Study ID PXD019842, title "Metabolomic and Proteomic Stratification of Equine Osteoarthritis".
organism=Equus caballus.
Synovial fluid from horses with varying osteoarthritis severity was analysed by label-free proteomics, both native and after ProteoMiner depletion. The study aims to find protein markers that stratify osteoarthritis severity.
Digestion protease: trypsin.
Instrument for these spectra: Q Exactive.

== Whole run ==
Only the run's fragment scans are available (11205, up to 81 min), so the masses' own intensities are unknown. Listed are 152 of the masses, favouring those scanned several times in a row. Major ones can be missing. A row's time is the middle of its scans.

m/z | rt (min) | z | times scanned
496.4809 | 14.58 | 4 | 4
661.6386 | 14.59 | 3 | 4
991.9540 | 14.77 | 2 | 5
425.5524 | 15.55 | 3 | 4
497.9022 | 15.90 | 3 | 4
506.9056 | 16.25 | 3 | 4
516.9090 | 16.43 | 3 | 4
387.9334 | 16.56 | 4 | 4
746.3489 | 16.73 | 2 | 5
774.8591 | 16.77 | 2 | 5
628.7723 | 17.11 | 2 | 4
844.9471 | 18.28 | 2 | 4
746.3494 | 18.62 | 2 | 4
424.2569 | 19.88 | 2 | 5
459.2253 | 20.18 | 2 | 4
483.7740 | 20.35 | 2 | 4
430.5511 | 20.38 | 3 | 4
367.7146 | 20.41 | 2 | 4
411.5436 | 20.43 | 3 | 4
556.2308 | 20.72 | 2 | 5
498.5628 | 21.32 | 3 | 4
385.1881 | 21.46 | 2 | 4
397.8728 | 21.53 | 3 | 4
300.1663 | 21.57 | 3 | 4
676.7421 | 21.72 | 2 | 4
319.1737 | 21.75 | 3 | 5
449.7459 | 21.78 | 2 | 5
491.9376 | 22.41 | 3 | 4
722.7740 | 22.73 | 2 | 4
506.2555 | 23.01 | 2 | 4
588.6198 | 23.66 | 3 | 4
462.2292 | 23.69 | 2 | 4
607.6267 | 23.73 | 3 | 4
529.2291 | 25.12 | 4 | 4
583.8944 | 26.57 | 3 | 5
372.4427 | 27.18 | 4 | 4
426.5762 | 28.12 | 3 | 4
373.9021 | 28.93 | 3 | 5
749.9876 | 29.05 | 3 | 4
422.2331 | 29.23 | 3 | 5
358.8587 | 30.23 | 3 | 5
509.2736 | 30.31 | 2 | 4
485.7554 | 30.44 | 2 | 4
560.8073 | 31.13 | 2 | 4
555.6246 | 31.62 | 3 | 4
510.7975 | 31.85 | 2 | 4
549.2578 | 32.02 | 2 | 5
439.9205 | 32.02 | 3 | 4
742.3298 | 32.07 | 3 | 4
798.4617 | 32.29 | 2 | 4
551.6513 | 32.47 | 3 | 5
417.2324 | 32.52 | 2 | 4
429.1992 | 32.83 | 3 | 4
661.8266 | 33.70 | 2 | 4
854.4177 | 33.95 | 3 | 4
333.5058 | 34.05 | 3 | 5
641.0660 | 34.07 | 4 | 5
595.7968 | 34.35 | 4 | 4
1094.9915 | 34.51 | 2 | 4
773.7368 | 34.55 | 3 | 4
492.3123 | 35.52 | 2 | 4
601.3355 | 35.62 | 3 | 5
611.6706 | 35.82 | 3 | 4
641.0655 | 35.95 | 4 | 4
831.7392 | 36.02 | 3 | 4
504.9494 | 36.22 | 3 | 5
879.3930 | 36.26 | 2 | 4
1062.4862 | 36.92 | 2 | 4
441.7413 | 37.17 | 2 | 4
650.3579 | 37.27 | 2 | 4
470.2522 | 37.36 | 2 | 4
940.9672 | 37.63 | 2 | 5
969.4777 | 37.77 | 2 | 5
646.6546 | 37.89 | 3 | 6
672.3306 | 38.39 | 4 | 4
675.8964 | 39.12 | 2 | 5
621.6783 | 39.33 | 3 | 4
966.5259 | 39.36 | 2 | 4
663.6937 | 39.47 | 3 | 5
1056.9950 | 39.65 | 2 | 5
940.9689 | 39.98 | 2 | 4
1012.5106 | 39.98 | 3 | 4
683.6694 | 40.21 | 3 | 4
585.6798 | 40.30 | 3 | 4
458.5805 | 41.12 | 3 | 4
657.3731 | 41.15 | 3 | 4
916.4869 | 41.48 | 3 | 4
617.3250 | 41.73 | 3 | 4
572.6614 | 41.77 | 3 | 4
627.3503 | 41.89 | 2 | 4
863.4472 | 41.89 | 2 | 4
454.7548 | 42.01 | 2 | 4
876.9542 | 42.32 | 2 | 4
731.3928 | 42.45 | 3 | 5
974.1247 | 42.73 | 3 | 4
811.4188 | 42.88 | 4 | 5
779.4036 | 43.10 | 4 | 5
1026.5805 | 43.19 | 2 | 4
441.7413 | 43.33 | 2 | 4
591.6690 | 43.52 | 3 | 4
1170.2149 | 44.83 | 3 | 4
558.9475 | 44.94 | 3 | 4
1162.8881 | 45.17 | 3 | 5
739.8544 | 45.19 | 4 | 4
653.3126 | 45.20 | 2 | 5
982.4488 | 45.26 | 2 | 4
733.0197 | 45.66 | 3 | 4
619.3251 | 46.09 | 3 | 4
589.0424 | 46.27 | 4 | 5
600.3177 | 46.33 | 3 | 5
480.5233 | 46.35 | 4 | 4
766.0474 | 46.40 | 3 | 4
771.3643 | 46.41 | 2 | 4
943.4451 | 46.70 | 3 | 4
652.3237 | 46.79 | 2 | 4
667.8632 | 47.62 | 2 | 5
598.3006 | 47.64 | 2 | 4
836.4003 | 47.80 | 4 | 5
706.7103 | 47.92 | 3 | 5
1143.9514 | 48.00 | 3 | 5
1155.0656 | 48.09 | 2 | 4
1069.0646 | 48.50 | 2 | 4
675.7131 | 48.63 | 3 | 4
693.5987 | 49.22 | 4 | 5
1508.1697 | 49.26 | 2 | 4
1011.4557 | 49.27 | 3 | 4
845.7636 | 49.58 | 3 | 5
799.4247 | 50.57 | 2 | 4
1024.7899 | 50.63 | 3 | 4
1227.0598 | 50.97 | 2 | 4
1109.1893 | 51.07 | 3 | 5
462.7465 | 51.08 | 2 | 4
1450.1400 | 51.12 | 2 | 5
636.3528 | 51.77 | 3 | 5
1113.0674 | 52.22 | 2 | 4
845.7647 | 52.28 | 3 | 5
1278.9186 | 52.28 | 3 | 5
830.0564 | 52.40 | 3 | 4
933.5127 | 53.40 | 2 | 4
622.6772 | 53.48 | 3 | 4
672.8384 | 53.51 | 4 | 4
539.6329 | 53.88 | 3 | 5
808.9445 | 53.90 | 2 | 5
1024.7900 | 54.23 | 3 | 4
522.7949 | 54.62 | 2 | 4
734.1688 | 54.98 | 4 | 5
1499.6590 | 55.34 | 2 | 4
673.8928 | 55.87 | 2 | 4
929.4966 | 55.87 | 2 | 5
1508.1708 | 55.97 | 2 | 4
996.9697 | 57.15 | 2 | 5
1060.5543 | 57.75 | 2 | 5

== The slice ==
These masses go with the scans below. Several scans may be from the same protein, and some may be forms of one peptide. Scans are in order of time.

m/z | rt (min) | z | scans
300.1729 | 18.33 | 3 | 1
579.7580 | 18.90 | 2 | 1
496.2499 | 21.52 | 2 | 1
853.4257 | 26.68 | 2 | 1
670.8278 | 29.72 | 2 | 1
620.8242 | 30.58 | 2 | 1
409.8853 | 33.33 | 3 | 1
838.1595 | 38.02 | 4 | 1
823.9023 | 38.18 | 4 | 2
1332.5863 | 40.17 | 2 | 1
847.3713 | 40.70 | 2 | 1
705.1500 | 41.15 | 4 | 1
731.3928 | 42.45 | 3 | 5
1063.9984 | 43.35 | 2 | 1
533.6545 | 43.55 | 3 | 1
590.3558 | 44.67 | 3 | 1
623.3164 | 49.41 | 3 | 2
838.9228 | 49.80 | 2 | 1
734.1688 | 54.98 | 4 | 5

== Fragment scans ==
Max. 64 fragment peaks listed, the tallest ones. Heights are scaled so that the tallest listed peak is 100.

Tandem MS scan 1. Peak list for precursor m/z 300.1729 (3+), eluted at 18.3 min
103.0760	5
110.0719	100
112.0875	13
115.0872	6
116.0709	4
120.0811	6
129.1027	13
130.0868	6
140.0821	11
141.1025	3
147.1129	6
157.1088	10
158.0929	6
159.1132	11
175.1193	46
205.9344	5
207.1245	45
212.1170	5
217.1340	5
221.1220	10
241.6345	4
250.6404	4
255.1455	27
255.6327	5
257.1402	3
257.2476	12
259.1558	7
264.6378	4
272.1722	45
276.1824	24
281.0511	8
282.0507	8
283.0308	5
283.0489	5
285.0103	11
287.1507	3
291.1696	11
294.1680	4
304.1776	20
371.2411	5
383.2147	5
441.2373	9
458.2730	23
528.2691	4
Possible sequences:
1) RFHSVPR | 0.99
From: Extracellular matrix protein 1 (ECM1, F6QYS3)
Assignments: 110.0719 (immonium H), 175.1193 (y1), 272.1722 (y2), 255.1455 (y2-17), 276.1824 (a2), 458.2730 (y4), 304.1776 (b2), 112.0875 (immonium R-17), 157.1088 (y1-18), 221.1220 (b3^2), 441.2373 (b3), 120.0811 (immonium F), 158.0929 (y1-17), 212.1170 (b3-18^2), 255.6327 (b4-18^2), 371.2411 (y3), 294.1680 (precursor-18^3), 528.2691 (b4), 264.6378 (b4^2), 287.1507 (b2-17)

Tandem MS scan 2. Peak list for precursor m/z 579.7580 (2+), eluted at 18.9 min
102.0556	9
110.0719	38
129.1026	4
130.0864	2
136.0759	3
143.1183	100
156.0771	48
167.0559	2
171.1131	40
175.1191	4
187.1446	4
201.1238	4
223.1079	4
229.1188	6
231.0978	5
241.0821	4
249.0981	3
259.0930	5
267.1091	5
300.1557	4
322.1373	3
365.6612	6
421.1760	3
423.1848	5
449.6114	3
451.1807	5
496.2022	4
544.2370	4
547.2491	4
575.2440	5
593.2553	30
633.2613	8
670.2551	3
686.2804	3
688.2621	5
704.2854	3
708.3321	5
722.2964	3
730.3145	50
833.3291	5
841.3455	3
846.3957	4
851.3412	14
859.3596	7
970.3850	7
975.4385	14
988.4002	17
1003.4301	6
Possible sequences:
1) AVEEPPQTEH, carrying a sodium ion in place of a proton (+21.982 Da) at an undetermined site | 0.90
From: Carboxylic ester hydrolase (LOC100050685, A0A9L0SFT5)
Assignments: 143.1183 (a2), 730.3145 (y6), 156.0771 (y1), 171.1131 (b2), 110.0719 (immonium H), 988.4002 (y8), 975.4385 (a9), 102.0556 (immonium E), 633.2613 (y5), 859.3596 (y7), 970.3850 (y8-18), 1003.4301 (b9), 229.1188 (internal VE), 365.6612 (y6^2), 575.2440 (internal PPQTE(+21.98)), 259.0930 (internal EE), 231.0978 (internal EE-28), 201.1238 (internal VE-28), 241.0821 (internal EE-18), 300.1557 (b3), 544.2370 (y9^2), 421.1760 (y7-18^2), 841.3455 (y7-18)

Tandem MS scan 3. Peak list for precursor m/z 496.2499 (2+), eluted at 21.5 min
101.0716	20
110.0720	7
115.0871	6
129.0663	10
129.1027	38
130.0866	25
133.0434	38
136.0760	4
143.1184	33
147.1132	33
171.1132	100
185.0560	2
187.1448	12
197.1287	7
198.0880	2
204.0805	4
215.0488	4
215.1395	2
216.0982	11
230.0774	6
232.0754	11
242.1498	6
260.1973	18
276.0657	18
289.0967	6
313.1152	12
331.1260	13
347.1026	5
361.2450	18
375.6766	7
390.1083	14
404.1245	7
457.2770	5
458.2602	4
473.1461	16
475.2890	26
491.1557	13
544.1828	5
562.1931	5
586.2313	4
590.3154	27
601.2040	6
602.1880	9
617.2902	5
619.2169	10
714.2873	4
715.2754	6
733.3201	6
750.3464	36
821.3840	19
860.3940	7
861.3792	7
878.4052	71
Possible sequences:
1) LGAC(+57.02)DNTLK | 0.99
From: Antithrombin-III (SERPINC1, A0A9L0S3J2)
Assignments: 171.1132 (b2), 878.4052 (y8), 129.1027 (y1-18), 133.0434 (immonium C(cam)), 750.3464 (y6), 147.1132 (y1), 143.1184 (a2), 590.3154 (y5), 475.2890 (y4), 130.0866 (y1-17), 101.0716 (internal GA-28), 821.3840 (y7), 361.2450 (y3), 276.0657 (internal C(+57.02)D), 260.1973 (y2), 390.1083 (internal C(+57.02)DN), 331.1260 (internal DNT), 491.1557 (internal C(+57.02)DNT), 313.1152 (internal DNT-18), 187.1448 (internal TL-28), 216.0982 (internal NT), 232.0754 (internal AC(+57.02)), 129.0663 (internal GA), 375.6766 (y6^2), 860.3940 (y8-18), 861.3792 (y8-17), 197.1287 (internal TL-18), 404.1245 (internal GAC(+57.02)D), 242.1498 (b3), 733.3201 (y6-17), 289.0967 (internal GAC(+57.02)), 715.2754 (b7-17), 230.0774 (internal DN), 347.1026 (internal AC(+57.02)D), 457.2770 (y4-18), 714.2873 (b7-18), 204.0805 (internal AC(+57.02)-28), 458.2602 (y4-17), 215.1395 (internal TL), 198.0880 (internal NT-18)

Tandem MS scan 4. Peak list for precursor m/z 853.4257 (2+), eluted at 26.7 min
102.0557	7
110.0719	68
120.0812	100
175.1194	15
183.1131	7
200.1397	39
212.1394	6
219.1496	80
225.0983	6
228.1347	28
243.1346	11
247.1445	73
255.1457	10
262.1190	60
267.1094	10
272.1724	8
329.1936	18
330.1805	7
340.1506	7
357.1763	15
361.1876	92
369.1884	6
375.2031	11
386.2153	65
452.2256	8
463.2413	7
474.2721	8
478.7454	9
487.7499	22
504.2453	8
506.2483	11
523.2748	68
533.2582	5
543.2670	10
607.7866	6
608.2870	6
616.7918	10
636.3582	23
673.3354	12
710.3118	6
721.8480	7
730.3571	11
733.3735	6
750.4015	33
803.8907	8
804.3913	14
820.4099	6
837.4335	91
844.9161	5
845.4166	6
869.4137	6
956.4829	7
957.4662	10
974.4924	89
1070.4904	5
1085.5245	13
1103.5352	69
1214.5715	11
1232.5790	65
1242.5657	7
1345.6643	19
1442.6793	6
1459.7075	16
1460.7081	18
Possible sequences: not identified

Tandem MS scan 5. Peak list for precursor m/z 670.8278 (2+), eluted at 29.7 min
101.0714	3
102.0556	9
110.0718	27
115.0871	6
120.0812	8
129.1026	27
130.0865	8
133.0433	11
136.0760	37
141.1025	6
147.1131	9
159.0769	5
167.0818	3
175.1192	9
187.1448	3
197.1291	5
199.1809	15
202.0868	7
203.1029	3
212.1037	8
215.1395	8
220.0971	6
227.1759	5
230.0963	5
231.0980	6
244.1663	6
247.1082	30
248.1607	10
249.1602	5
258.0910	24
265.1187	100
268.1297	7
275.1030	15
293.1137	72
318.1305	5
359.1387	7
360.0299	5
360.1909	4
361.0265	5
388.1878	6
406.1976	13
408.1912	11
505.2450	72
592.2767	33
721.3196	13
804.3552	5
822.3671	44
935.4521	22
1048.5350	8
Possible sequences:
1) EYLITESPC(+57.02)TK | 0.99
From: Fetuin B (FETUB, F6RRV1)
Assignments: 265.1187 (a2), 293.1137 (b2), 505.2450 (y4), 822.3671 (y7), 136.0760 (immonium Y), 592.2767 (y5), 129.1026 (y1-18), 258.0910 (internal PC(+57.02)), 935.4521 (y8), 275.1030 (b2-18), 199.1809 (internal LI-28), 721.3196 (y6), 406.1976 (b3), 408.1912 (y3), 133.0433 (immonium C(cam)), 248.1607 (y2), 147.1131 (y1), 102.0556 (a1), 1048.5350 (y9), 130.0865 (y1-17), 215.1395 (internal IT), 359.1387 (internal PC(+57.02)T), 231.0980 (internal TE), 388.1878 (b3-18), 804.3552 (y7-18), 227.1759 (internal LI), 230.0963 (internal PC(+57.02)-28), 318.1305 (internal TES), 197.1291 (internal IT-18), 187.1448 (internal IT-28), 203.1029 (internal TE-28)

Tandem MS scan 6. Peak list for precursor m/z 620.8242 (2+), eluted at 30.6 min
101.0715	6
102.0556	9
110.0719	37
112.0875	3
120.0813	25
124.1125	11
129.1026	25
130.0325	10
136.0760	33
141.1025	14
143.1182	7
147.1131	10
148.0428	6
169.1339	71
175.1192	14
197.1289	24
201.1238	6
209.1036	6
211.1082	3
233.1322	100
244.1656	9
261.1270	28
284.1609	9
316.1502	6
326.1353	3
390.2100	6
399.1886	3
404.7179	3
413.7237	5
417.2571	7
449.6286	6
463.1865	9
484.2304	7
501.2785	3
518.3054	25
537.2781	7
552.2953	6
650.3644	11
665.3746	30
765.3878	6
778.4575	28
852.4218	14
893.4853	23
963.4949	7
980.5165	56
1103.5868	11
Possible sequences:
1) M(+15.99)LSDLFTNRK | 0.99
From: Carboxylic ester hydrolase (LOC100050685, A0A9L0SFT5)
Assignments: 233.1322 (a2), 980.5165 (y8), 665.3746 (y5), 778.4575 (y6), 261.1270 (b2), 120.0813 (immonium F), 518.3054 (y4), 129.1026 (y1-18), 197.1289 (b2-64), 893.4853 (y7), 147.1131 (y1), 284.1609 (b3-64), 463.1865 (b4), 963.4949 (y8-17), 417.2571 (y3), 201.1238 (internal LS), 316.1502 (internal LSD), 399.1886 (b4-64), 112.0875 (immonium R-17), 501.2785 (y4-17)

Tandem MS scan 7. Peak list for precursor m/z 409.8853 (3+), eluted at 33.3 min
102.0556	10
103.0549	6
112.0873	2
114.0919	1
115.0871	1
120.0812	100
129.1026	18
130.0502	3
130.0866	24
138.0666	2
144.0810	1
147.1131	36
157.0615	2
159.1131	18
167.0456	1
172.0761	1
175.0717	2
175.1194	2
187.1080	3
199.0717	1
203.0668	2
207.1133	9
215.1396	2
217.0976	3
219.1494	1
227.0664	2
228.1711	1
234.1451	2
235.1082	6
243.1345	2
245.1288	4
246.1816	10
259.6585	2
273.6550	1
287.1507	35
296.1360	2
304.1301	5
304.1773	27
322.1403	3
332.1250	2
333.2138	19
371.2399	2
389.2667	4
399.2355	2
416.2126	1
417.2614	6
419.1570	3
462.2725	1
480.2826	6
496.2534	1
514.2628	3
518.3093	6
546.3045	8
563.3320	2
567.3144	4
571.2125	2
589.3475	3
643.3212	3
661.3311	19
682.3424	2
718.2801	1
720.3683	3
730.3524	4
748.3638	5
Possible sequences:
1) FRIEDSFSVK | 0.99
From: Antithrombin-III (SERPINC1, A0A9L0S3J2)
Assignments: 120.0812 (immonium F), 147.1131 (y1), 287.1507 (b2-17), 304.1773 (b2), 130.0866 (y1-17), 661.3311 (b5), 333.2138 (y3), 129.1026 (y1-18), 159.1131 (internal SV-28), 246.1816 (y2), 102.0556 (immonium E), 207.1133 (internal SF-28), 546.3045 (b4), 480.2826 (y4), 417.2614 (b3), 235.1082 (internal SF), 518.3093 (a4), 304.1301 (internal SFS-18), 748.3638 (b6), 389.2667 (a3), 730.3524 (b6-18), 567.3144 (y5), 514.2628 (internal RIED), 217.0976 (internal SF-18), 187.1080 (internal SV), 643.3212 (b5-18), 322.1403 (internal SFS), 720.3683 (a6), 682.3424 (y6), 203.0668 (internal DS), 215.1396 (internal IE-28), 112.0873 (immonium R-17), 175.0717 (internal DS-28), 399.2355 (internal RIE), 243.1345 (internal IE), 273.6550 (b4^2), 462.2725 (y4-18), 144.0810 (b2-17^2), 228.1711 (y2-18)

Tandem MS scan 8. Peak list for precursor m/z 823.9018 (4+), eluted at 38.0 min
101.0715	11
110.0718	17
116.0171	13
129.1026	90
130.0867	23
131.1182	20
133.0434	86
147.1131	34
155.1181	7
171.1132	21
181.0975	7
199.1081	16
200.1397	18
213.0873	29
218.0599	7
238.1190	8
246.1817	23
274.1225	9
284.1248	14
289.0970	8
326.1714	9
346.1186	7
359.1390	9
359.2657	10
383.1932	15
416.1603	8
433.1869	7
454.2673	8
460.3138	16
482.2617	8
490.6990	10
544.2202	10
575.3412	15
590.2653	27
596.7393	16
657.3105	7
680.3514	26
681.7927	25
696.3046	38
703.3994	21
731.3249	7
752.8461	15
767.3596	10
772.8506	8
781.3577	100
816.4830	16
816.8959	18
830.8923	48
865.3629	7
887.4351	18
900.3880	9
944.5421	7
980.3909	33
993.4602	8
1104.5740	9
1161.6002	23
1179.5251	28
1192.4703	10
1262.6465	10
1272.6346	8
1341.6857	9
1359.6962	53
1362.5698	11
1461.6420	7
Possible sequences:
1) KAPDAGGC(+57.02)VHADPDLGVLC(+57.02)PTGC(+57.02)QLQDTLVK | 0.99
From: Fibrinogen beta chain (FGB, F6PH38)
Assignments: 781.3577 (b16^2), 129.1026 (y1-18), 133.0434 (immonium C(cam)), 1359.6962 (y12), 830.8923 (b17^2), 696.3046 (b14^2), 147.1131 (y1), 213.0873 (internal PD), 1179.5251 (b12), 590.2653 (b12^2), 680.3514 (y12^2), 1161.6002 (y10), 246.1817 (y2), 130.0867 (y1-17), 703.3994 (y6), 171.1132 (internal LG), 887.4351 (b18^2), 200.1397 (b2), 110.0718 (immonium H), 816.4830 (y7), 199.1081 (internal PT), 460.3138 (y4), 383.1932 (internal PDLG), 575.3412 (y5), 752.8461 (b15^2), 284.1248 (internal APD), 101.0715 (immonium Q), 1262.6465 (y11), 544.2202 (internal PTGC(+57.02)Q), 359.2657 (y3), 1341.6857 (y12-18), 326.1714 (internal PDL), 359.1390 (internal C(+57.02)PT), 1104.5740 (y9), 274.1225 (internal LC(+57.02)), 416.1603 (internal C(+57.02)PTG), 993.4602 (b10), 289.0970 (internal C(+57.02)Q), 772.8506 (b16-17^2), 482.2617 (internal PDLGV), 944.5421 (y8), 181.0975 (internal PT-18), 218.0599 (internal GC(+57.02)), 346.1186 (internal GC(+57.02)Q)

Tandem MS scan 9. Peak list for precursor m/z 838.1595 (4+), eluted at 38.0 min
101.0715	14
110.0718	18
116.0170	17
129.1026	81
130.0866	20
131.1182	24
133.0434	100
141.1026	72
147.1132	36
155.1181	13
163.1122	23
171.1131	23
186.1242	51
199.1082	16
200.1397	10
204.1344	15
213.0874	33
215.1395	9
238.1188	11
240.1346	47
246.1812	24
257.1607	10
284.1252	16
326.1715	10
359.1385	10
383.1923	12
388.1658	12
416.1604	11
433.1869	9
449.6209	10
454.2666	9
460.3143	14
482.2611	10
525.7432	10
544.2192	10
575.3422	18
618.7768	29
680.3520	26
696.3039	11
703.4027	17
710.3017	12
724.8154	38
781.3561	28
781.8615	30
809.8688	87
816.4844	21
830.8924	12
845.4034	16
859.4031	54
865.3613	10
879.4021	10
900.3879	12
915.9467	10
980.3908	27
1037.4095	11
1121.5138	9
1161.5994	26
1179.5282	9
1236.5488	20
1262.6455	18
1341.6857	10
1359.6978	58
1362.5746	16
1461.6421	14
Against scan 8, this peptide measures about 57.03 Da heavier. Shared peaks include that scan's y4, y5, y6, y7, y10, y11, y12 and y12^2. Moved by the same mass, divided by the ion's charge: that scan's b12 to 1236.5488, b12^2 to 618.7768, b14^2 to 724.8154, b15^2 to 781.3561, b16^2 to 809.8688.
Possible sequences:
1) (+57.02)-KAPDAGGC(+57.02)VHADPDLGVLC(+57.02)PTGC(+57.02)QLQDTLVK | 0.65
2) K(+57.02)APDAGGC(+57.02)VHADPDLGVLC(+57.02)PTGC(+57.02)QLQDTLVK | 0.20
3) other | 0.15
From: Fibrinogen beta chain (FGB, F6PH38)
Assignments, taking the likeliest candidate: 133.0434 (immonium C(cam)), 809.8688 (b16^2), 129.1026 (y1-18), 1359.6978 (y12), 859.4031 (b17^2), 186.1242 (b1), 240.1346 (b2-17), 724.8154 (b14^2), 147.1132 (y1), 213.0874 (internal PD), 781.8615 (b15^2+i), 618.7768 (b12^2), 781.3561 (b15^2), 680.3520 (y12^2), 1161.5994 (y10), 246.1812 (y2), 171.1131 (internal LG), 816.4844 (y7), 130.0866 (y1-17), 1236.5488 (b12), 575.3422 (y5), 110.0718 (immonium H), 1262.6455 (y11), 703.4027 (y6), 199.1082 (internal PT), 284.1252 (internal APD), 101.0715 (immonium Q), 460.3143 (y4), 383.1923 (internal PDLG), 416.1604 (internal C(+57.02)PTG), 1341.6857 (y12-18), 915.9467 (b18^2), 359.1385 (internal C(+57.02)PT), 482.2611 (internal PDLGV), 544.2192 (internal PTGC(+57.02)Q), 525.7432 (b10^2), 257.1607 (b2), 326.1715 (internal PDL), 215.1395 (internal TL), 1121.5138 (b11)

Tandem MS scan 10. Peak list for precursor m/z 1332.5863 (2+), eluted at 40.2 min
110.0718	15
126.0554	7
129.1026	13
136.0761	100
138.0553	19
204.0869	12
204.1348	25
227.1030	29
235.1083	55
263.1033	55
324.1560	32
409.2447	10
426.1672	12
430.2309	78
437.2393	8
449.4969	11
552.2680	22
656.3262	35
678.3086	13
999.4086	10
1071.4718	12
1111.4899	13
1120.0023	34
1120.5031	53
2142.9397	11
Possible sequences:
1) DFYPPEIDVEWQSNEHPEPEGK plus a sodium ion in place of a proton (+21.982 Da), site not determined | 0.40
2) other | 0.60
From: Immunoglobulin heavy constant mu (IGHM, H9GZQ9), if the peptide is right
Assignments: 136.0761 (immonium Y), 430.2309 (y4), 263.1033 (b2), 235.1083 (a2), 1120.5031 (y19^2+i), 656.3262 (y6), 1120.0023 (y19^2), 324.1560 (internal PEP), 227.1030 (internal PE), 204.1348 (y2), 110.0718 (immonium H), 1111.4899 (y19-17^2), 129.1026 (y1-18), 426.1672 (b3), 1071.4718 (y18^2), 999.4086 (b8)

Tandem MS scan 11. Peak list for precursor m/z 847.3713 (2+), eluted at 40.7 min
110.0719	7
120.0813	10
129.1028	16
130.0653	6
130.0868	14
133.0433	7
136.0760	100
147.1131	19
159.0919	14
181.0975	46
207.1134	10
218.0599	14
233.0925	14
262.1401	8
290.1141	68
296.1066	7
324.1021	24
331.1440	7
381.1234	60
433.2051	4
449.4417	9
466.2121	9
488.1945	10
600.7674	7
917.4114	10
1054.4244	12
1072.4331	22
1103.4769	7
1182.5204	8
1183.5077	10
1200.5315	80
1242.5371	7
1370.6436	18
Possible sequences:
1) YC(+57.02)GLPGEYWLGNDK and a sodium ion in place of a proton (+21.982 Da), position not fixed by the fragments | 0.90
From: Fibrinogen beta chain (FGB, F6PH38)
Assignments: 136.0760 (immonium Y), 1200.5315 (y10), 381.1234 (b3), 324.1021 (b2), 147.1131 (y1), 1370.6436 (y12), 129.1028 (y1-18), 130.0868 (y1-17), 218.0599 (internal C(+57.02)G), 159.0919 (immonium W), 1183.5077 (y10-17), 1182.5204 (y10-18), 262.1401 (y2), 133.0433 (immonium C(cam)), 1103.4769 (y9), 331.1440 (internal C(+57.02)GL), 296.1066 (a2), 600.7674 (y10^2), 433.2051 (y4)

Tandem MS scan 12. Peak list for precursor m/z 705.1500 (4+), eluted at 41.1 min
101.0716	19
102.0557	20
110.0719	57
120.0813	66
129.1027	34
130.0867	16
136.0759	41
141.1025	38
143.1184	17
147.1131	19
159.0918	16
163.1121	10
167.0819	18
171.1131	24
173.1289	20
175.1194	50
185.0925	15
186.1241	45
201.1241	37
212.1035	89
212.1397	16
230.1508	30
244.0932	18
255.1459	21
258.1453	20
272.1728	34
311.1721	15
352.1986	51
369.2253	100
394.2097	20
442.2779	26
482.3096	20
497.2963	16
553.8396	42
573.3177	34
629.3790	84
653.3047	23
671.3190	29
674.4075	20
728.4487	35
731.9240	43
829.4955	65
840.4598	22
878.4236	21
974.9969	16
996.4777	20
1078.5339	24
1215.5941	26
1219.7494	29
Possible sequences:
1) (+57.02)-KVEVRPQVLIQDESPNVTVFIPPR | 0.80
2) K(+57.02)VEVRPQVLIQDESPNVTVFIPPR | 0.05
3) other | 0.15
From: Ig mu chain C region (IGHM, A0A3Q2H908)
Assignments, taking the likeliest candidate: 369.2253 (y3), 212.1035 (internal PN), 629.3790 (y5), 120.0813 (immonium F), 829.4955 (y7), 352.1986 (y3-17), 175.1194 (y1), 186.1241 (b1), 731.9240 (b12^2), 553.8396 (b9^2), 201.1241 (internal VT), 728.4487 (y6), 272.1728 (y2), 1219.7494 (b10), 255.1459 (y2-17), 102.0557 (immonium E), 482.3096 (y4), 173.1289 (internal VT-28), 674.4075 (b11^2), 101.0716 (immonium Q), 244.0932 (internal QD), 167.0819 (internal SP-18), 497.2963 (b8^2), 311.1721 (internal PNV), 185.0925 (internal SP)

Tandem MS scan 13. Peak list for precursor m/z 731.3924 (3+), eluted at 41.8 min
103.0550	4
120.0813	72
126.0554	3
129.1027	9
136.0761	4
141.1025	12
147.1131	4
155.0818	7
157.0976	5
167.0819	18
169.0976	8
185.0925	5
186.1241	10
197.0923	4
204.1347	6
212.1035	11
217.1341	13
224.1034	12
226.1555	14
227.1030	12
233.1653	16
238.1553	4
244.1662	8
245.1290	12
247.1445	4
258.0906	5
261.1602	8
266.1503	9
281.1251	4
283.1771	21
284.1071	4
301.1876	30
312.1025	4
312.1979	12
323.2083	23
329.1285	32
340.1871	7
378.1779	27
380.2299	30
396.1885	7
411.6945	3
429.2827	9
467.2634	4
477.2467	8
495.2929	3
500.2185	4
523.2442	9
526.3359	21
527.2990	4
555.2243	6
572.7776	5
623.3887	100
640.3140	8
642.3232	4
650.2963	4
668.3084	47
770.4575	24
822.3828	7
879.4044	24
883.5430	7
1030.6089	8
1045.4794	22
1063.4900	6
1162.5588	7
Possible sequences:
1) C(+57.02)PAPELPGGPSVFIFPPK(+57.02)PK | 0.45
2) C(+57.02)PAPELPGGPSVFIFPPKPK(+57.02) | 0.25
3) other | 0.30
From: Immunoglobulin heavy constant mu (IGHM, H9GZQ9), if the peptide is right
Assignments, taking the likeliest candidate: 623.3887 (y5), 120.0813 (immonium F), 668.3084 (b6), 329.1285 (b3), 380.2299 (internal PPK(+57.02)), 770.4575 (y6), 879.4044 (b9), 1045.4794 (b11-18), 283.1771 (internal PK(+57.02)), 526.3359 (y4), 167.0819 (internal PS-18), 233.1653 (internal FI-28), 226.1555 (y2-18), 217.1341 (internal FP-28), 227.1030 (internal PE), 312.1979 (y5^2), 245.1290 (internal FP), 141.1025 (internal PA-28), 212.1035 (internal PGG), 429.2827 (y3), 266.1503 (internal PAP), 129.1027 (y1-18), 1030.6089 (y8), 261.1602 (internal FI), 640.3140 (a6), 169.0976 (internal PA), 244.1662 (y2), 396.1885 (internal PGGPS), 1162.5588 (b12), 340.1871 (internal PEL), 822.3828 (b8), 883.5430 (y7), 155.0818 (internal PG), 1063.4900 (b11), 555.2243 (b5), 157.0976 (internal PS-28), 258.0906 (b2), 185.0925 (internal PS), 650.2963 (b6-18), 527.2990 (internal FPPK(+57.02)), 147.1131 (y1), 247.1445 (internal VF)

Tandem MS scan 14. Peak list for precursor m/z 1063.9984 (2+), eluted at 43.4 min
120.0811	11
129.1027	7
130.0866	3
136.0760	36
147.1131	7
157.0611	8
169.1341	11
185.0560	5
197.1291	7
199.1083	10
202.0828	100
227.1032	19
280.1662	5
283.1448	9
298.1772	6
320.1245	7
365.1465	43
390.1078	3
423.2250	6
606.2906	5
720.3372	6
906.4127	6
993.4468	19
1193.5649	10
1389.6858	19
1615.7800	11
Possible sequences:
1) SNYFPEPVTVSWNC(+57.02)DALK | 0.99
From: Immunoglobulin heavy constant mu (IGHM, H9GZQ9)
Assignments: 202.0828 (b2), 365.1465 (b3), 136.0760 (immonium Y), 993.4468 (y8), 227.1032 (internal PE), 1389.6858 (y12), 120.0811 (immonium F), 169.1341 (internal PV-28), 1615.7800 (y14), 199.1083 (internal PE-28), 1193.5649 (y10), 197.1291 (internal PV), 147.1131 (y1), 129.1027 (y1-18), 720.3372 (y6), 298.1772 (internal PVT), 906.4127 (y7), 423.2250 (internal PEPV), 606.2906 (y5), 185.0560 (b2-17), 280.1662 (internal PVT-18), 390.1078 (internal NC(+57.02)D), 130.0866 (y1-17)

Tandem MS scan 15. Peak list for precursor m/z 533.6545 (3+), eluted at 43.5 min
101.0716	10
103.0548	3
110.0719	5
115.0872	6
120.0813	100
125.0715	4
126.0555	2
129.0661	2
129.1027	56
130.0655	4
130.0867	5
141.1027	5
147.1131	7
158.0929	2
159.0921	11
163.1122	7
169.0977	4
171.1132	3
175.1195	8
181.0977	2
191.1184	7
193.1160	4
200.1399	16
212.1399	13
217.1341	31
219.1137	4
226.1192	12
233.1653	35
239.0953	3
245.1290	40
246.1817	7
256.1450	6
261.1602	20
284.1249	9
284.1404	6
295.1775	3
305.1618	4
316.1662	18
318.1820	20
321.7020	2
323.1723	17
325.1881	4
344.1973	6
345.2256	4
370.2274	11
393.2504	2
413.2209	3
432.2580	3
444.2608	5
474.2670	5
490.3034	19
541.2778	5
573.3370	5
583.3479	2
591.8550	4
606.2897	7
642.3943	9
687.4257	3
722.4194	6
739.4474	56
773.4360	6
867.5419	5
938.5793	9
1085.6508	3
Possible sequences:
1) FLGVPFAKPPLGSLR | 0.98
From: a variant or close relative of Carboxylic ester hydrolase (LOC100050685, A0A9L0SFT5)
Assignments: 120.0813 (immonium F), 739.4474 (y7), 245.1290 (internal PF), 233.1653 (a2), 217.1341 (internal PF-28), 261.1602 (b2), 318.1820 (b3), 316.1662 (internal PFA), 200.1399 (internal AK), 370.2274 (y7^2), 642.3943 (y6), 938.5793 (y9), 175.1195 (y1), 191.1184 (internal FA-28), 344.1973 (internal VPF), 722.4194 (y7-17), 867.5419 (y8), 444.2608 (internal PFAK), 591.8550 (y11^2), 219.1137 (internal FA), 432.2580 (y4), 1085.6508 (y10), 171.1132 (internal LG), 158.0929 (y1-17), 321.7020 (y6^2)

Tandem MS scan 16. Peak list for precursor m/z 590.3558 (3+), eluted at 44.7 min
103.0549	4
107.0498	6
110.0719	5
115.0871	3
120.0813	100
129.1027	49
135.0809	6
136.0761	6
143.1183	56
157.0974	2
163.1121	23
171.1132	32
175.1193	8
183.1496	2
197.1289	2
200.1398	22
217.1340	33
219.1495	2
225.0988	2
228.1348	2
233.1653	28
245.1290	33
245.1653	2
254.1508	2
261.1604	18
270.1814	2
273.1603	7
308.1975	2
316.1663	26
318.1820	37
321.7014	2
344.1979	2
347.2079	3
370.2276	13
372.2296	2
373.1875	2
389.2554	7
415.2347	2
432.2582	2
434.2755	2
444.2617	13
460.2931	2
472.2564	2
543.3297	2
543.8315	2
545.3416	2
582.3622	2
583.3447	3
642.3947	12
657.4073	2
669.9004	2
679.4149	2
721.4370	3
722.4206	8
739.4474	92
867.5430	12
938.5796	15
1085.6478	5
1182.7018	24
Relative to scan 15, the neutral mass is about 170.10 Da heavier. Recurring here: that scan's y4, y6, y6^2, y7, y7^2, y8, y9 and y10.
Possible sequences:
1) AVFLGVPFAKPPLGSLR | 0.99
From: a variant or close relative of Carboxylic ester hydrolase (LOC100050685, A0A9L0SFT5)
Assignments: 120.0813 (immonium F), 739.4474 (y7), 143.1183 (a2), 129.1027 (internal GV-28), 318.1820 (b3), 245.1290 (internal PF), 217.1340 (internal PF-28), 171.1132 (b2), 233.1653 (internal FL-28), 316.1663 (internal PFA), 1182.7018 (y11), 200.1398 (internal AK), 261.1604 (internal FL), 938.5796 (y9), 444.2617 (internal PFAK), 370.2276 (y7^2), 867.5430 (y8), 642.3947 (y6), 722.4206 (y7-17), 175.1193 (y1), 1085.6478 (y10), 583.3447 (y11-17^2), 347.2079 (internal FAK), 721.4370 (y7-18), 254.1508 (internal GVP), 434.2755 (y8^2), 321.7014 (y6^2), 669.9004 (y13^2), 432.2582 (y4), 545.3416 (y5), 344.1979 (internal VPF), 543.8315 (y10^2+i), 543.3297 (y10^2), 308.1975 (internal PPL), 157.0974 (internal GV), 197.1289 (internal VP), 415.2347 (y4-17), 270.1814 (internal LGV)

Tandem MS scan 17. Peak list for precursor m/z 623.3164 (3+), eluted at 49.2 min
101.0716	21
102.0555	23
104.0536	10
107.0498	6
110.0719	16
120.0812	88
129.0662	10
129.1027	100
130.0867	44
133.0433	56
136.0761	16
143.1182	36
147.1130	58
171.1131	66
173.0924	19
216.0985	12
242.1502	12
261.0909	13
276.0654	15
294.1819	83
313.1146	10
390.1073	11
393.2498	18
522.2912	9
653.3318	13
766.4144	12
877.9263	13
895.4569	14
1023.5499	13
Against scan 3, this peptide measures about 876.44 Da heavier. The peaks in common include scan 3's b2, b3 and y1.
Possible sequences:
1) LGAC(+57.02)DNTLKELMEVFK | 0.99
From: Antithrombin-III (SERPINC1, A0A9L0S3J2)
Assignments: 129.1027 (y1-18), 120.0812 (immonium F), 294.1819 (y2), 171.1131 (b2), 147.1130 (y1), 133.0433 (immonium C(cam)), 130.0867 (y1-17), 143.1182 (a2), 102.0555 (immonium E), 101.0716 (internal GA-28), 393.2498 (y3), 276.0654 (internal C(+57.02)D), 895.4569 (y7), 877.9263 (y15^2), 653.3318 (y5), 1023.5499 (y8), 261.0909 (internal ME), 242.1502 (b3), 766.4144 (y6), 216.0985 (internal NT), 390.1073 (internal C(+57.02)DN), 129.0662 (internal GA), 104.0536 (immonium M), 522.2912 (y4)

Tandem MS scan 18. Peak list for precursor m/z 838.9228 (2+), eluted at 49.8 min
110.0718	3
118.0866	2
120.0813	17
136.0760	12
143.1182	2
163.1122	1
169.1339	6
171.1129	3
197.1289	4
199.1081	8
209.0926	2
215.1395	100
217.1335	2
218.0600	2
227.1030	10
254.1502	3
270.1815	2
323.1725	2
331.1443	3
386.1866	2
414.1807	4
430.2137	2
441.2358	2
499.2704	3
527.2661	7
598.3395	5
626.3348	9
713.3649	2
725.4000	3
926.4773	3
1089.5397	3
Possible sequences:
1) VPVGC(+57.02)LVSNYFPEPV | 0.99
From: Immunoglobulin heavy constant mu (IGHM, H9GZQ9)
Assignments: 215.1395 (y2), 120.0813 (immonium F), 136.0760 (immonium Y), 227.1030 (internal PE), 626.3348 (b6), 199.1081 (internal PE-28), 527.2661 (internal PVGC(+57.02)L), 169.1339 (a2), 598.3395 (a6), 414.1807 (internal PVGC(+57.02)), 197.1289 (b2), 725.4000 (b7), 331.1443 (internal GC(+57.02)L), 1089.5397 (b10), 926.4773 (b9), 254.1502 (internal PVG), 441.2358 (y4), 430.2137 (internal VGC(+57.02)L), 118.0866 (y1), 218.0600 (internal GC(+57.02)), 209.0926 (internal PE-18)

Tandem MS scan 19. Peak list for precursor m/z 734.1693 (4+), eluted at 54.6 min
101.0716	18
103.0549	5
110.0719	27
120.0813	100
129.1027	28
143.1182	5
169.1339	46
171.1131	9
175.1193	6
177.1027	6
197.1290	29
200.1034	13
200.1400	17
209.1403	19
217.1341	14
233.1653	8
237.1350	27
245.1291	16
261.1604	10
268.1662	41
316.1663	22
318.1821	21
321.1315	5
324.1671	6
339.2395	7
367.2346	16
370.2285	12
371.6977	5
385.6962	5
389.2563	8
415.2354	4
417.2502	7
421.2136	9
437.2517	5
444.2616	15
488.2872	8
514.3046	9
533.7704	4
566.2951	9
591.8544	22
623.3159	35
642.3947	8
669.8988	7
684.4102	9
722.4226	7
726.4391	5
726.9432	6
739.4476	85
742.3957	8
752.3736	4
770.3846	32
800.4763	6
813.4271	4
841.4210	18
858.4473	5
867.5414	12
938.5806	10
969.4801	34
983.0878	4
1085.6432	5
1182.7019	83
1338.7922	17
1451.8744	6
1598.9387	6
Against scan 16, the neutral mass is about 1164.60 Da heavier. The peaks in common include scan 16's y6, y7, y7^2, y8, y9, y10, y11 and y13^2.
Possible sequences:
1) HVSLEGFAQPVAVFLGVPFAKPPLGSLR | 0.99
From: a variant or close relative of Carboxylic ester hydrolase (LOC100050685, A0A9L0SFT5)
Assignments: 120.0813 (immonium F), 739.4476 (y7), 1182.7019 (y11), 169.1339 (internal PV-28), 268.1662 (internal PVA), 623.3159 (b6), 969.4801 (b9), 770.3846 (b7), 197.1290 (internal PV), 237.1350 (b2), 110.0719 (immonium H), 316.1663 (internal PFA), 591.8544 (y11^2), 318.1821 (internal AVF), 209.1403 (a2), 101.0716 (immonium Q), 841.4210 (b8), 200.1400 (internal AK), 1338.7922 (y13), 245.1291 (internal PF), 367.2346 (internal PVAV), 444.2616 (internal PFAK), 217.1341 (internal PF-28), 200.1034 (internal AQ), 867.5414 (y8), 370.2285 (y7^2), 938.5806 (y9), 261.1604 (internal FL), 171.1131 (internal VA), 566.2951 (b5), 514.3046 (internal PVAVF), 421.2136 (b8^2), 642.3947 (y6), 233.1653 (internal FL-28), 669.8988 (y13^2), 722.4226 (y7-17), 417.2502 (internal VAVF), 175.1193 (y1), 726.9432 (y14^2+i), 324.1671 (b3), 1451.8744 (y14), 1598.9387 (y15), 437.2517 (b4), 143.1182 (internal VA-28), 1085.6432 (y10), 385.6962 (b7^2), 726.4391 (y14^2), 752.3736 (b7-18), 533.7704 (b10^2), 415.2354 (y4-17), 813.4271 (a8), 983.0878 (y19^2)

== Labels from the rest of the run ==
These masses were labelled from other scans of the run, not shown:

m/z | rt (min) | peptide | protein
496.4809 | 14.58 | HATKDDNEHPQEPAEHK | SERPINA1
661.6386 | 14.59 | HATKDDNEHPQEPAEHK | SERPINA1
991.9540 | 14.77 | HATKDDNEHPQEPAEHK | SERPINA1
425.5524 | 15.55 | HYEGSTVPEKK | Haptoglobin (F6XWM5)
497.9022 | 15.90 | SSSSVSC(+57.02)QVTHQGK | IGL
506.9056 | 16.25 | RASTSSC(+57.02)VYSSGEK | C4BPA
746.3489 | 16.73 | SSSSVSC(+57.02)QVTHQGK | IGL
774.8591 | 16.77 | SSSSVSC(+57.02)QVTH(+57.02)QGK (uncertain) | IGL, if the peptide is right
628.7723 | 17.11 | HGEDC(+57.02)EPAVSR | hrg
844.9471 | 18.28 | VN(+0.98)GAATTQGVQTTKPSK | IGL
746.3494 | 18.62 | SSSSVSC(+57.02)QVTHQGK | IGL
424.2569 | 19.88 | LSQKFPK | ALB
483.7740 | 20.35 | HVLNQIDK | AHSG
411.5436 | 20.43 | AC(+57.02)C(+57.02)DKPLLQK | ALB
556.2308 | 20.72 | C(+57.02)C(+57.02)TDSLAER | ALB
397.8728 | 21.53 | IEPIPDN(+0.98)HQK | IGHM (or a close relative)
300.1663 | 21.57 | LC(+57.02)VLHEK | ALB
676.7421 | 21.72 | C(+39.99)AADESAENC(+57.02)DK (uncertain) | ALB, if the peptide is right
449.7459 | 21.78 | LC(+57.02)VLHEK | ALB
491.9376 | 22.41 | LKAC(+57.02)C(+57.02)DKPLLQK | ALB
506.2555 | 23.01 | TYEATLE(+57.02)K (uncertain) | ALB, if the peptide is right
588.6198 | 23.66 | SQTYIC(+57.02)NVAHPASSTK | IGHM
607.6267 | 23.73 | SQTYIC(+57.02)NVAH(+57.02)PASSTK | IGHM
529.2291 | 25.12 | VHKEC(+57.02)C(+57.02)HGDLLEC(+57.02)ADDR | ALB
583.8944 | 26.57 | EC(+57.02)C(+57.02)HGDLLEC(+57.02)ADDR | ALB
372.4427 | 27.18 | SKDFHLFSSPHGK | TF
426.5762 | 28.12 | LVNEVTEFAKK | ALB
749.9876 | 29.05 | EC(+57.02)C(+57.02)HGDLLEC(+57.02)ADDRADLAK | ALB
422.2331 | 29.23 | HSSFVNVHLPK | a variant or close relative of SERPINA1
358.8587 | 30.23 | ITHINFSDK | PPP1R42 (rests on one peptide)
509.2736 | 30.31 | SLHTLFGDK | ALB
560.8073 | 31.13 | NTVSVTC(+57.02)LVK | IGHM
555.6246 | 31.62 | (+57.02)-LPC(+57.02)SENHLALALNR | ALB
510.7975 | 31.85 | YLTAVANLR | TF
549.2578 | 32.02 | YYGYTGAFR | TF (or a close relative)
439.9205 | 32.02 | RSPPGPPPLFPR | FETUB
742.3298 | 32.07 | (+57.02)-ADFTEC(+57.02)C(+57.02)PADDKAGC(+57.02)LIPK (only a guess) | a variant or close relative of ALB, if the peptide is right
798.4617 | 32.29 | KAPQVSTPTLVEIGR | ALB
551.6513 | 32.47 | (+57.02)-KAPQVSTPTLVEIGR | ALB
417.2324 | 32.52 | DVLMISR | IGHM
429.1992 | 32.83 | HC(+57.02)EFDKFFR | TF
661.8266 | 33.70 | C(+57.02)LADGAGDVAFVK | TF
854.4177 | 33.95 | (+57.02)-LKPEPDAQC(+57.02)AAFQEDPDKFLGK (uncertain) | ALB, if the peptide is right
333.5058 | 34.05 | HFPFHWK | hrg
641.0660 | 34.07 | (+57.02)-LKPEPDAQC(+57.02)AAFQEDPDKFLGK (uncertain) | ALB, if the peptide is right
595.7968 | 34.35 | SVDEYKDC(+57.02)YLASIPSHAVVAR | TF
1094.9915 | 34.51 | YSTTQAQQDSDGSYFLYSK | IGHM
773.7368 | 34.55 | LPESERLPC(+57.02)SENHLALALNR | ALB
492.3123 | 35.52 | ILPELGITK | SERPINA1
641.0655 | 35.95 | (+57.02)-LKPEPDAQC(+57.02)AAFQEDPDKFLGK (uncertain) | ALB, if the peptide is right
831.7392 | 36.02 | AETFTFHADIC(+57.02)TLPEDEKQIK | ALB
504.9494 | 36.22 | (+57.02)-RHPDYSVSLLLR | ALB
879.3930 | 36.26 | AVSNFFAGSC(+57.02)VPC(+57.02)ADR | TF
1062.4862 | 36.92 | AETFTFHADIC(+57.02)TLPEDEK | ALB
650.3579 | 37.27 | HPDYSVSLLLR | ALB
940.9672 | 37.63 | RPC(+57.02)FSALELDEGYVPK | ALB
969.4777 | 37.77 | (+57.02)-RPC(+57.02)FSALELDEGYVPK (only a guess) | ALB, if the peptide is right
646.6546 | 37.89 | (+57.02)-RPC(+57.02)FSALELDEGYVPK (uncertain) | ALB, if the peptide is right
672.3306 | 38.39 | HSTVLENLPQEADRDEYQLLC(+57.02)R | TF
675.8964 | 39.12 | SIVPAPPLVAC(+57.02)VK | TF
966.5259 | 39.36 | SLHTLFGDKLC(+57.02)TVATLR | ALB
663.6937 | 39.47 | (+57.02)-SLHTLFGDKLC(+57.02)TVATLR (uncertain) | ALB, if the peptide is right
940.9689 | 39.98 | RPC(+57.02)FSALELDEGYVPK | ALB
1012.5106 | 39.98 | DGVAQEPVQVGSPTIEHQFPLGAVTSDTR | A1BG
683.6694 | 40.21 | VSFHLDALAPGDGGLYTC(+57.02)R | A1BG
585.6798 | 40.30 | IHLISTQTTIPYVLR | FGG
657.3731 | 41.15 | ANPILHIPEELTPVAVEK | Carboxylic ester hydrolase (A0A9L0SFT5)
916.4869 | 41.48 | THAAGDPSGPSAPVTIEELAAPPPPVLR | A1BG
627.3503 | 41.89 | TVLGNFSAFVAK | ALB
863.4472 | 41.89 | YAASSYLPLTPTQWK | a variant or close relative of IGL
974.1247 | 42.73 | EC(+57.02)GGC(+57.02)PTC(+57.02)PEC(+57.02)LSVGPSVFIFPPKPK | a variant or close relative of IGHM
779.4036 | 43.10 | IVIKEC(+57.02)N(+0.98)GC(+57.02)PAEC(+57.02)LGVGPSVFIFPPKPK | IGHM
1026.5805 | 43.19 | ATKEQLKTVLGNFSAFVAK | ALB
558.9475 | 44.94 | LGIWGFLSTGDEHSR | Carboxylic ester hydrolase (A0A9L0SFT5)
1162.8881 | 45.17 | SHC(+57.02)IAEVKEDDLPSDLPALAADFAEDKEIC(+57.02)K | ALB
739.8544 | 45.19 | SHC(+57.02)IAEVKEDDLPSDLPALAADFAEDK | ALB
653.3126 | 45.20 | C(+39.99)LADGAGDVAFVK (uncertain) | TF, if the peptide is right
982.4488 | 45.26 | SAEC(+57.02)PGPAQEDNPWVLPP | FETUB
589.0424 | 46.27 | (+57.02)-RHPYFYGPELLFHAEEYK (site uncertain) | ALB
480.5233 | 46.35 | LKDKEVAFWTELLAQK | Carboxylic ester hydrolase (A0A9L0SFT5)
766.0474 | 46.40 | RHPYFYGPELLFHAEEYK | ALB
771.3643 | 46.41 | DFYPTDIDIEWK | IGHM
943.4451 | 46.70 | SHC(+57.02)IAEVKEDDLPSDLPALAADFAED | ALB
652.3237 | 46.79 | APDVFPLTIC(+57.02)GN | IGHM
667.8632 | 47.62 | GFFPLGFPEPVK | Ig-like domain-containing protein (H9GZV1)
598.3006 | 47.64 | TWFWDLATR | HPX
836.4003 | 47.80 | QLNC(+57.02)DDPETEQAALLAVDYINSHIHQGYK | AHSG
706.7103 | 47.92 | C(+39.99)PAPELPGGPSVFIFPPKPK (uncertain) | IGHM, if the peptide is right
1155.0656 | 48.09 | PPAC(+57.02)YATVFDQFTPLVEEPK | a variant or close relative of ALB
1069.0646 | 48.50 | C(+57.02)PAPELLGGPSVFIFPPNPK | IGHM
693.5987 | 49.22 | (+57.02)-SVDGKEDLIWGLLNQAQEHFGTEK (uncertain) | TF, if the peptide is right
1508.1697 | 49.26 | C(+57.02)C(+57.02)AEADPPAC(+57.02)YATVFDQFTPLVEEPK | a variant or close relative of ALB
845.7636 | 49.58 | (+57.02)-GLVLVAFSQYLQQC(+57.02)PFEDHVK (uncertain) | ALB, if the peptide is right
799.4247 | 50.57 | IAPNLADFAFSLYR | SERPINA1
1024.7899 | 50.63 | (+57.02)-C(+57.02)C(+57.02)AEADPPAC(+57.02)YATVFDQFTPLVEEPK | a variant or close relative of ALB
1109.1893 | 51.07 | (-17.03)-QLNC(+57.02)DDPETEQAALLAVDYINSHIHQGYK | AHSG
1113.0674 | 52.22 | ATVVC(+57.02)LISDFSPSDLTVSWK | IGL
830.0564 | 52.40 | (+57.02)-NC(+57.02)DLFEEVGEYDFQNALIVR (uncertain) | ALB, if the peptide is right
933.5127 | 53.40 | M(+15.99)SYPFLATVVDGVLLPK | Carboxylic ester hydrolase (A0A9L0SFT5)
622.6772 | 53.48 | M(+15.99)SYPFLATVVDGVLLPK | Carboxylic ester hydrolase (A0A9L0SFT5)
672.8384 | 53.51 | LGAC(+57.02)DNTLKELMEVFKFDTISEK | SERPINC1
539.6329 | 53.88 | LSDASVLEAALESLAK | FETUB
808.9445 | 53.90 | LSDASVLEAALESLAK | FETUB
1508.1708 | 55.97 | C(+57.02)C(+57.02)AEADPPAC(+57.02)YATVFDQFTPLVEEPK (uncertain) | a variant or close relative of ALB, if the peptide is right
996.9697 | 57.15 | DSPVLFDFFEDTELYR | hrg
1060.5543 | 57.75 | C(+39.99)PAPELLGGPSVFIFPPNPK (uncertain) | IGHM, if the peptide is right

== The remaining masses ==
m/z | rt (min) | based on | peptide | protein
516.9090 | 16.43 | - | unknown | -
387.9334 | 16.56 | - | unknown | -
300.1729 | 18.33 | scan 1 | RFHSVPR | ECM1
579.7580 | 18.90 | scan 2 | AVEEPPQTEH + a sodium ion in place of a proton (+21.982 Da) (site open) | Carboxylic ester hydrolase (A0A9L0SFT5)
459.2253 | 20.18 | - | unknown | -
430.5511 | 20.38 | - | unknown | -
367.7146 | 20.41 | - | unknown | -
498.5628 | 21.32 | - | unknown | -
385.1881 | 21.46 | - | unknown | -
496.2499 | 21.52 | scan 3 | LGAC(+57.02)DNTLK | SERPINC1
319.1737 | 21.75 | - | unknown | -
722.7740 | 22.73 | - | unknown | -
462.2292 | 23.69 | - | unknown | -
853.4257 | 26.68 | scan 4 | unknown | -
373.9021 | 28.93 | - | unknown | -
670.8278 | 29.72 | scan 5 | EYLITESPC(+57.02)TK | FETUB
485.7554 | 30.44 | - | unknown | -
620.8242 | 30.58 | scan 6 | M(+15.99)LSDLFTNRK | Carboxylic ester hydrolase (A0A9L0SFT5)
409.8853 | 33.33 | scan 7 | FRIEDSFSVK | SERPINC1
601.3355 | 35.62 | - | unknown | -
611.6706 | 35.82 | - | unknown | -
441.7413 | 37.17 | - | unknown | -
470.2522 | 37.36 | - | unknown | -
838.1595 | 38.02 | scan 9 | (+57.02)-KAPDAGGC(+57.02)VHADPDLGVLC(+57.02)PTGC(+57.02)QLQDTLVK (site uncertain) | FGB
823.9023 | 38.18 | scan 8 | KAPDAGGC(+57.02)VHADPDLGVLC(+57.02)PTGC(+57.02)QLQDTLVK | FGB
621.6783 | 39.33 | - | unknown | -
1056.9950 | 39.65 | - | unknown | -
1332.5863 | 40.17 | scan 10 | DFYPPEIDVEWQSNEHPEPEGK + a sodium ion in place of a proton (+21.982 Da) (site open) (only a guess) | IGHM, if the peptide is right
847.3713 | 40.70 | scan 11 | YC(+57.02)GLPGEYWLGNDK and a sodium ion in place of a proton (+21.982 Da), position not fixed by the fragments | FGB
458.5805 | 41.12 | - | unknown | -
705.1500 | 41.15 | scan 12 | (+57.02)-KVEVRPQVLIQDESPNVTVFIPPR (site uncertain) | IGHM
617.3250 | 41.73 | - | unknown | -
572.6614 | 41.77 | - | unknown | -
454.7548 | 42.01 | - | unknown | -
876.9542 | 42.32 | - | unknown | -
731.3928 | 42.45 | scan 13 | C(+57.02)PAPELPGGPSVFIFPPK(+57.02)PK (only a guess) | IGHM, if the peptide is right
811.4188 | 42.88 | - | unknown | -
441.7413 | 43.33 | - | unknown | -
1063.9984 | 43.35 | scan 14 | SNYFPEPVTVSWNC(+57.02)DALK | IGHM
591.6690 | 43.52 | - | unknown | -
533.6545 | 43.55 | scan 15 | FLGVPFAKPPLGSLR | a variant or close relative of Carboxylic ester hydrolase (A0A9L0SFT5)
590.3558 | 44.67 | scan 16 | AVFLGVPFAKPPLGSLR | a variant or close relative of Carboxylic ester hydrolase (A0A9L0SFT5)
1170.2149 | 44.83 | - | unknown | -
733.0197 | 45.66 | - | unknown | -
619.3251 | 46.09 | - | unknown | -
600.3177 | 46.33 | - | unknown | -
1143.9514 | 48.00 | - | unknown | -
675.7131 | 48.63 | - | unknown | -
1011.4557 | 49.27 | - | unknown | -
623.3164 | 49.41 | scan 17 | LGAC(+57.02)DNTLKELMEVFK | SERPINC1
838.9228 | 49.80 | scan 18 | VPVGC(+57.02)LVSNYFPEPV | IGHM
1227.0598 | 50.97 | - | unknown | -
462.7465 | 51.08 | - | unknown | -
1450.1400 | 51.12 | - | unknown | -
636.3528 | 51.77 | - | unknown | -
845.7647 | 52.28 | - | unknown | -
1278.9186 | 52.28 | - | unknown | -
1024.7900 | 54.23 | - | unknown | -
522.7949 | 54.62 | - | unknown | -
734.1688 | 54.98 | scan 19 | HVSLEGFAQPVAVFLGVPFAKPPLGSLR | a variant or close relative of Carboxylic ester hydrolase (A0A9L0SFT5)
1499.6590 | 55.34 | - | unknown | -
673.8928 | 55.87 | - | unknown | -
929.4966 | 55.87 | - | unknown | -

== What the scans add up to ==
- Scans 2, 6, 15, 16 and 19: 5 peptides of Carboxylic ester hydrolase (LOC100050685, A0A9L0SFT5) or of its close relatives.
- Scans 3, 7 and 17: 3 peptides of Antithrombin-III (SERPINC1, A0A9L0S3J2). These scans cover residues 186-201 and 417-426 of its 524 residues.
- Scans 8, 9 and 11: 2 peptides of Fibrinogen beta chain (FGB, F6PH38). These scans cover residues 92-122 and 319-332 of its 495 residues.
- Scans 14 and 18: 2 peptides of Immunoglobulin heavy constant mu (IGHM, H9GZQ9). These scans cover residues 152-176 of its 525 residues. Scans 10 and 13 may belong here too.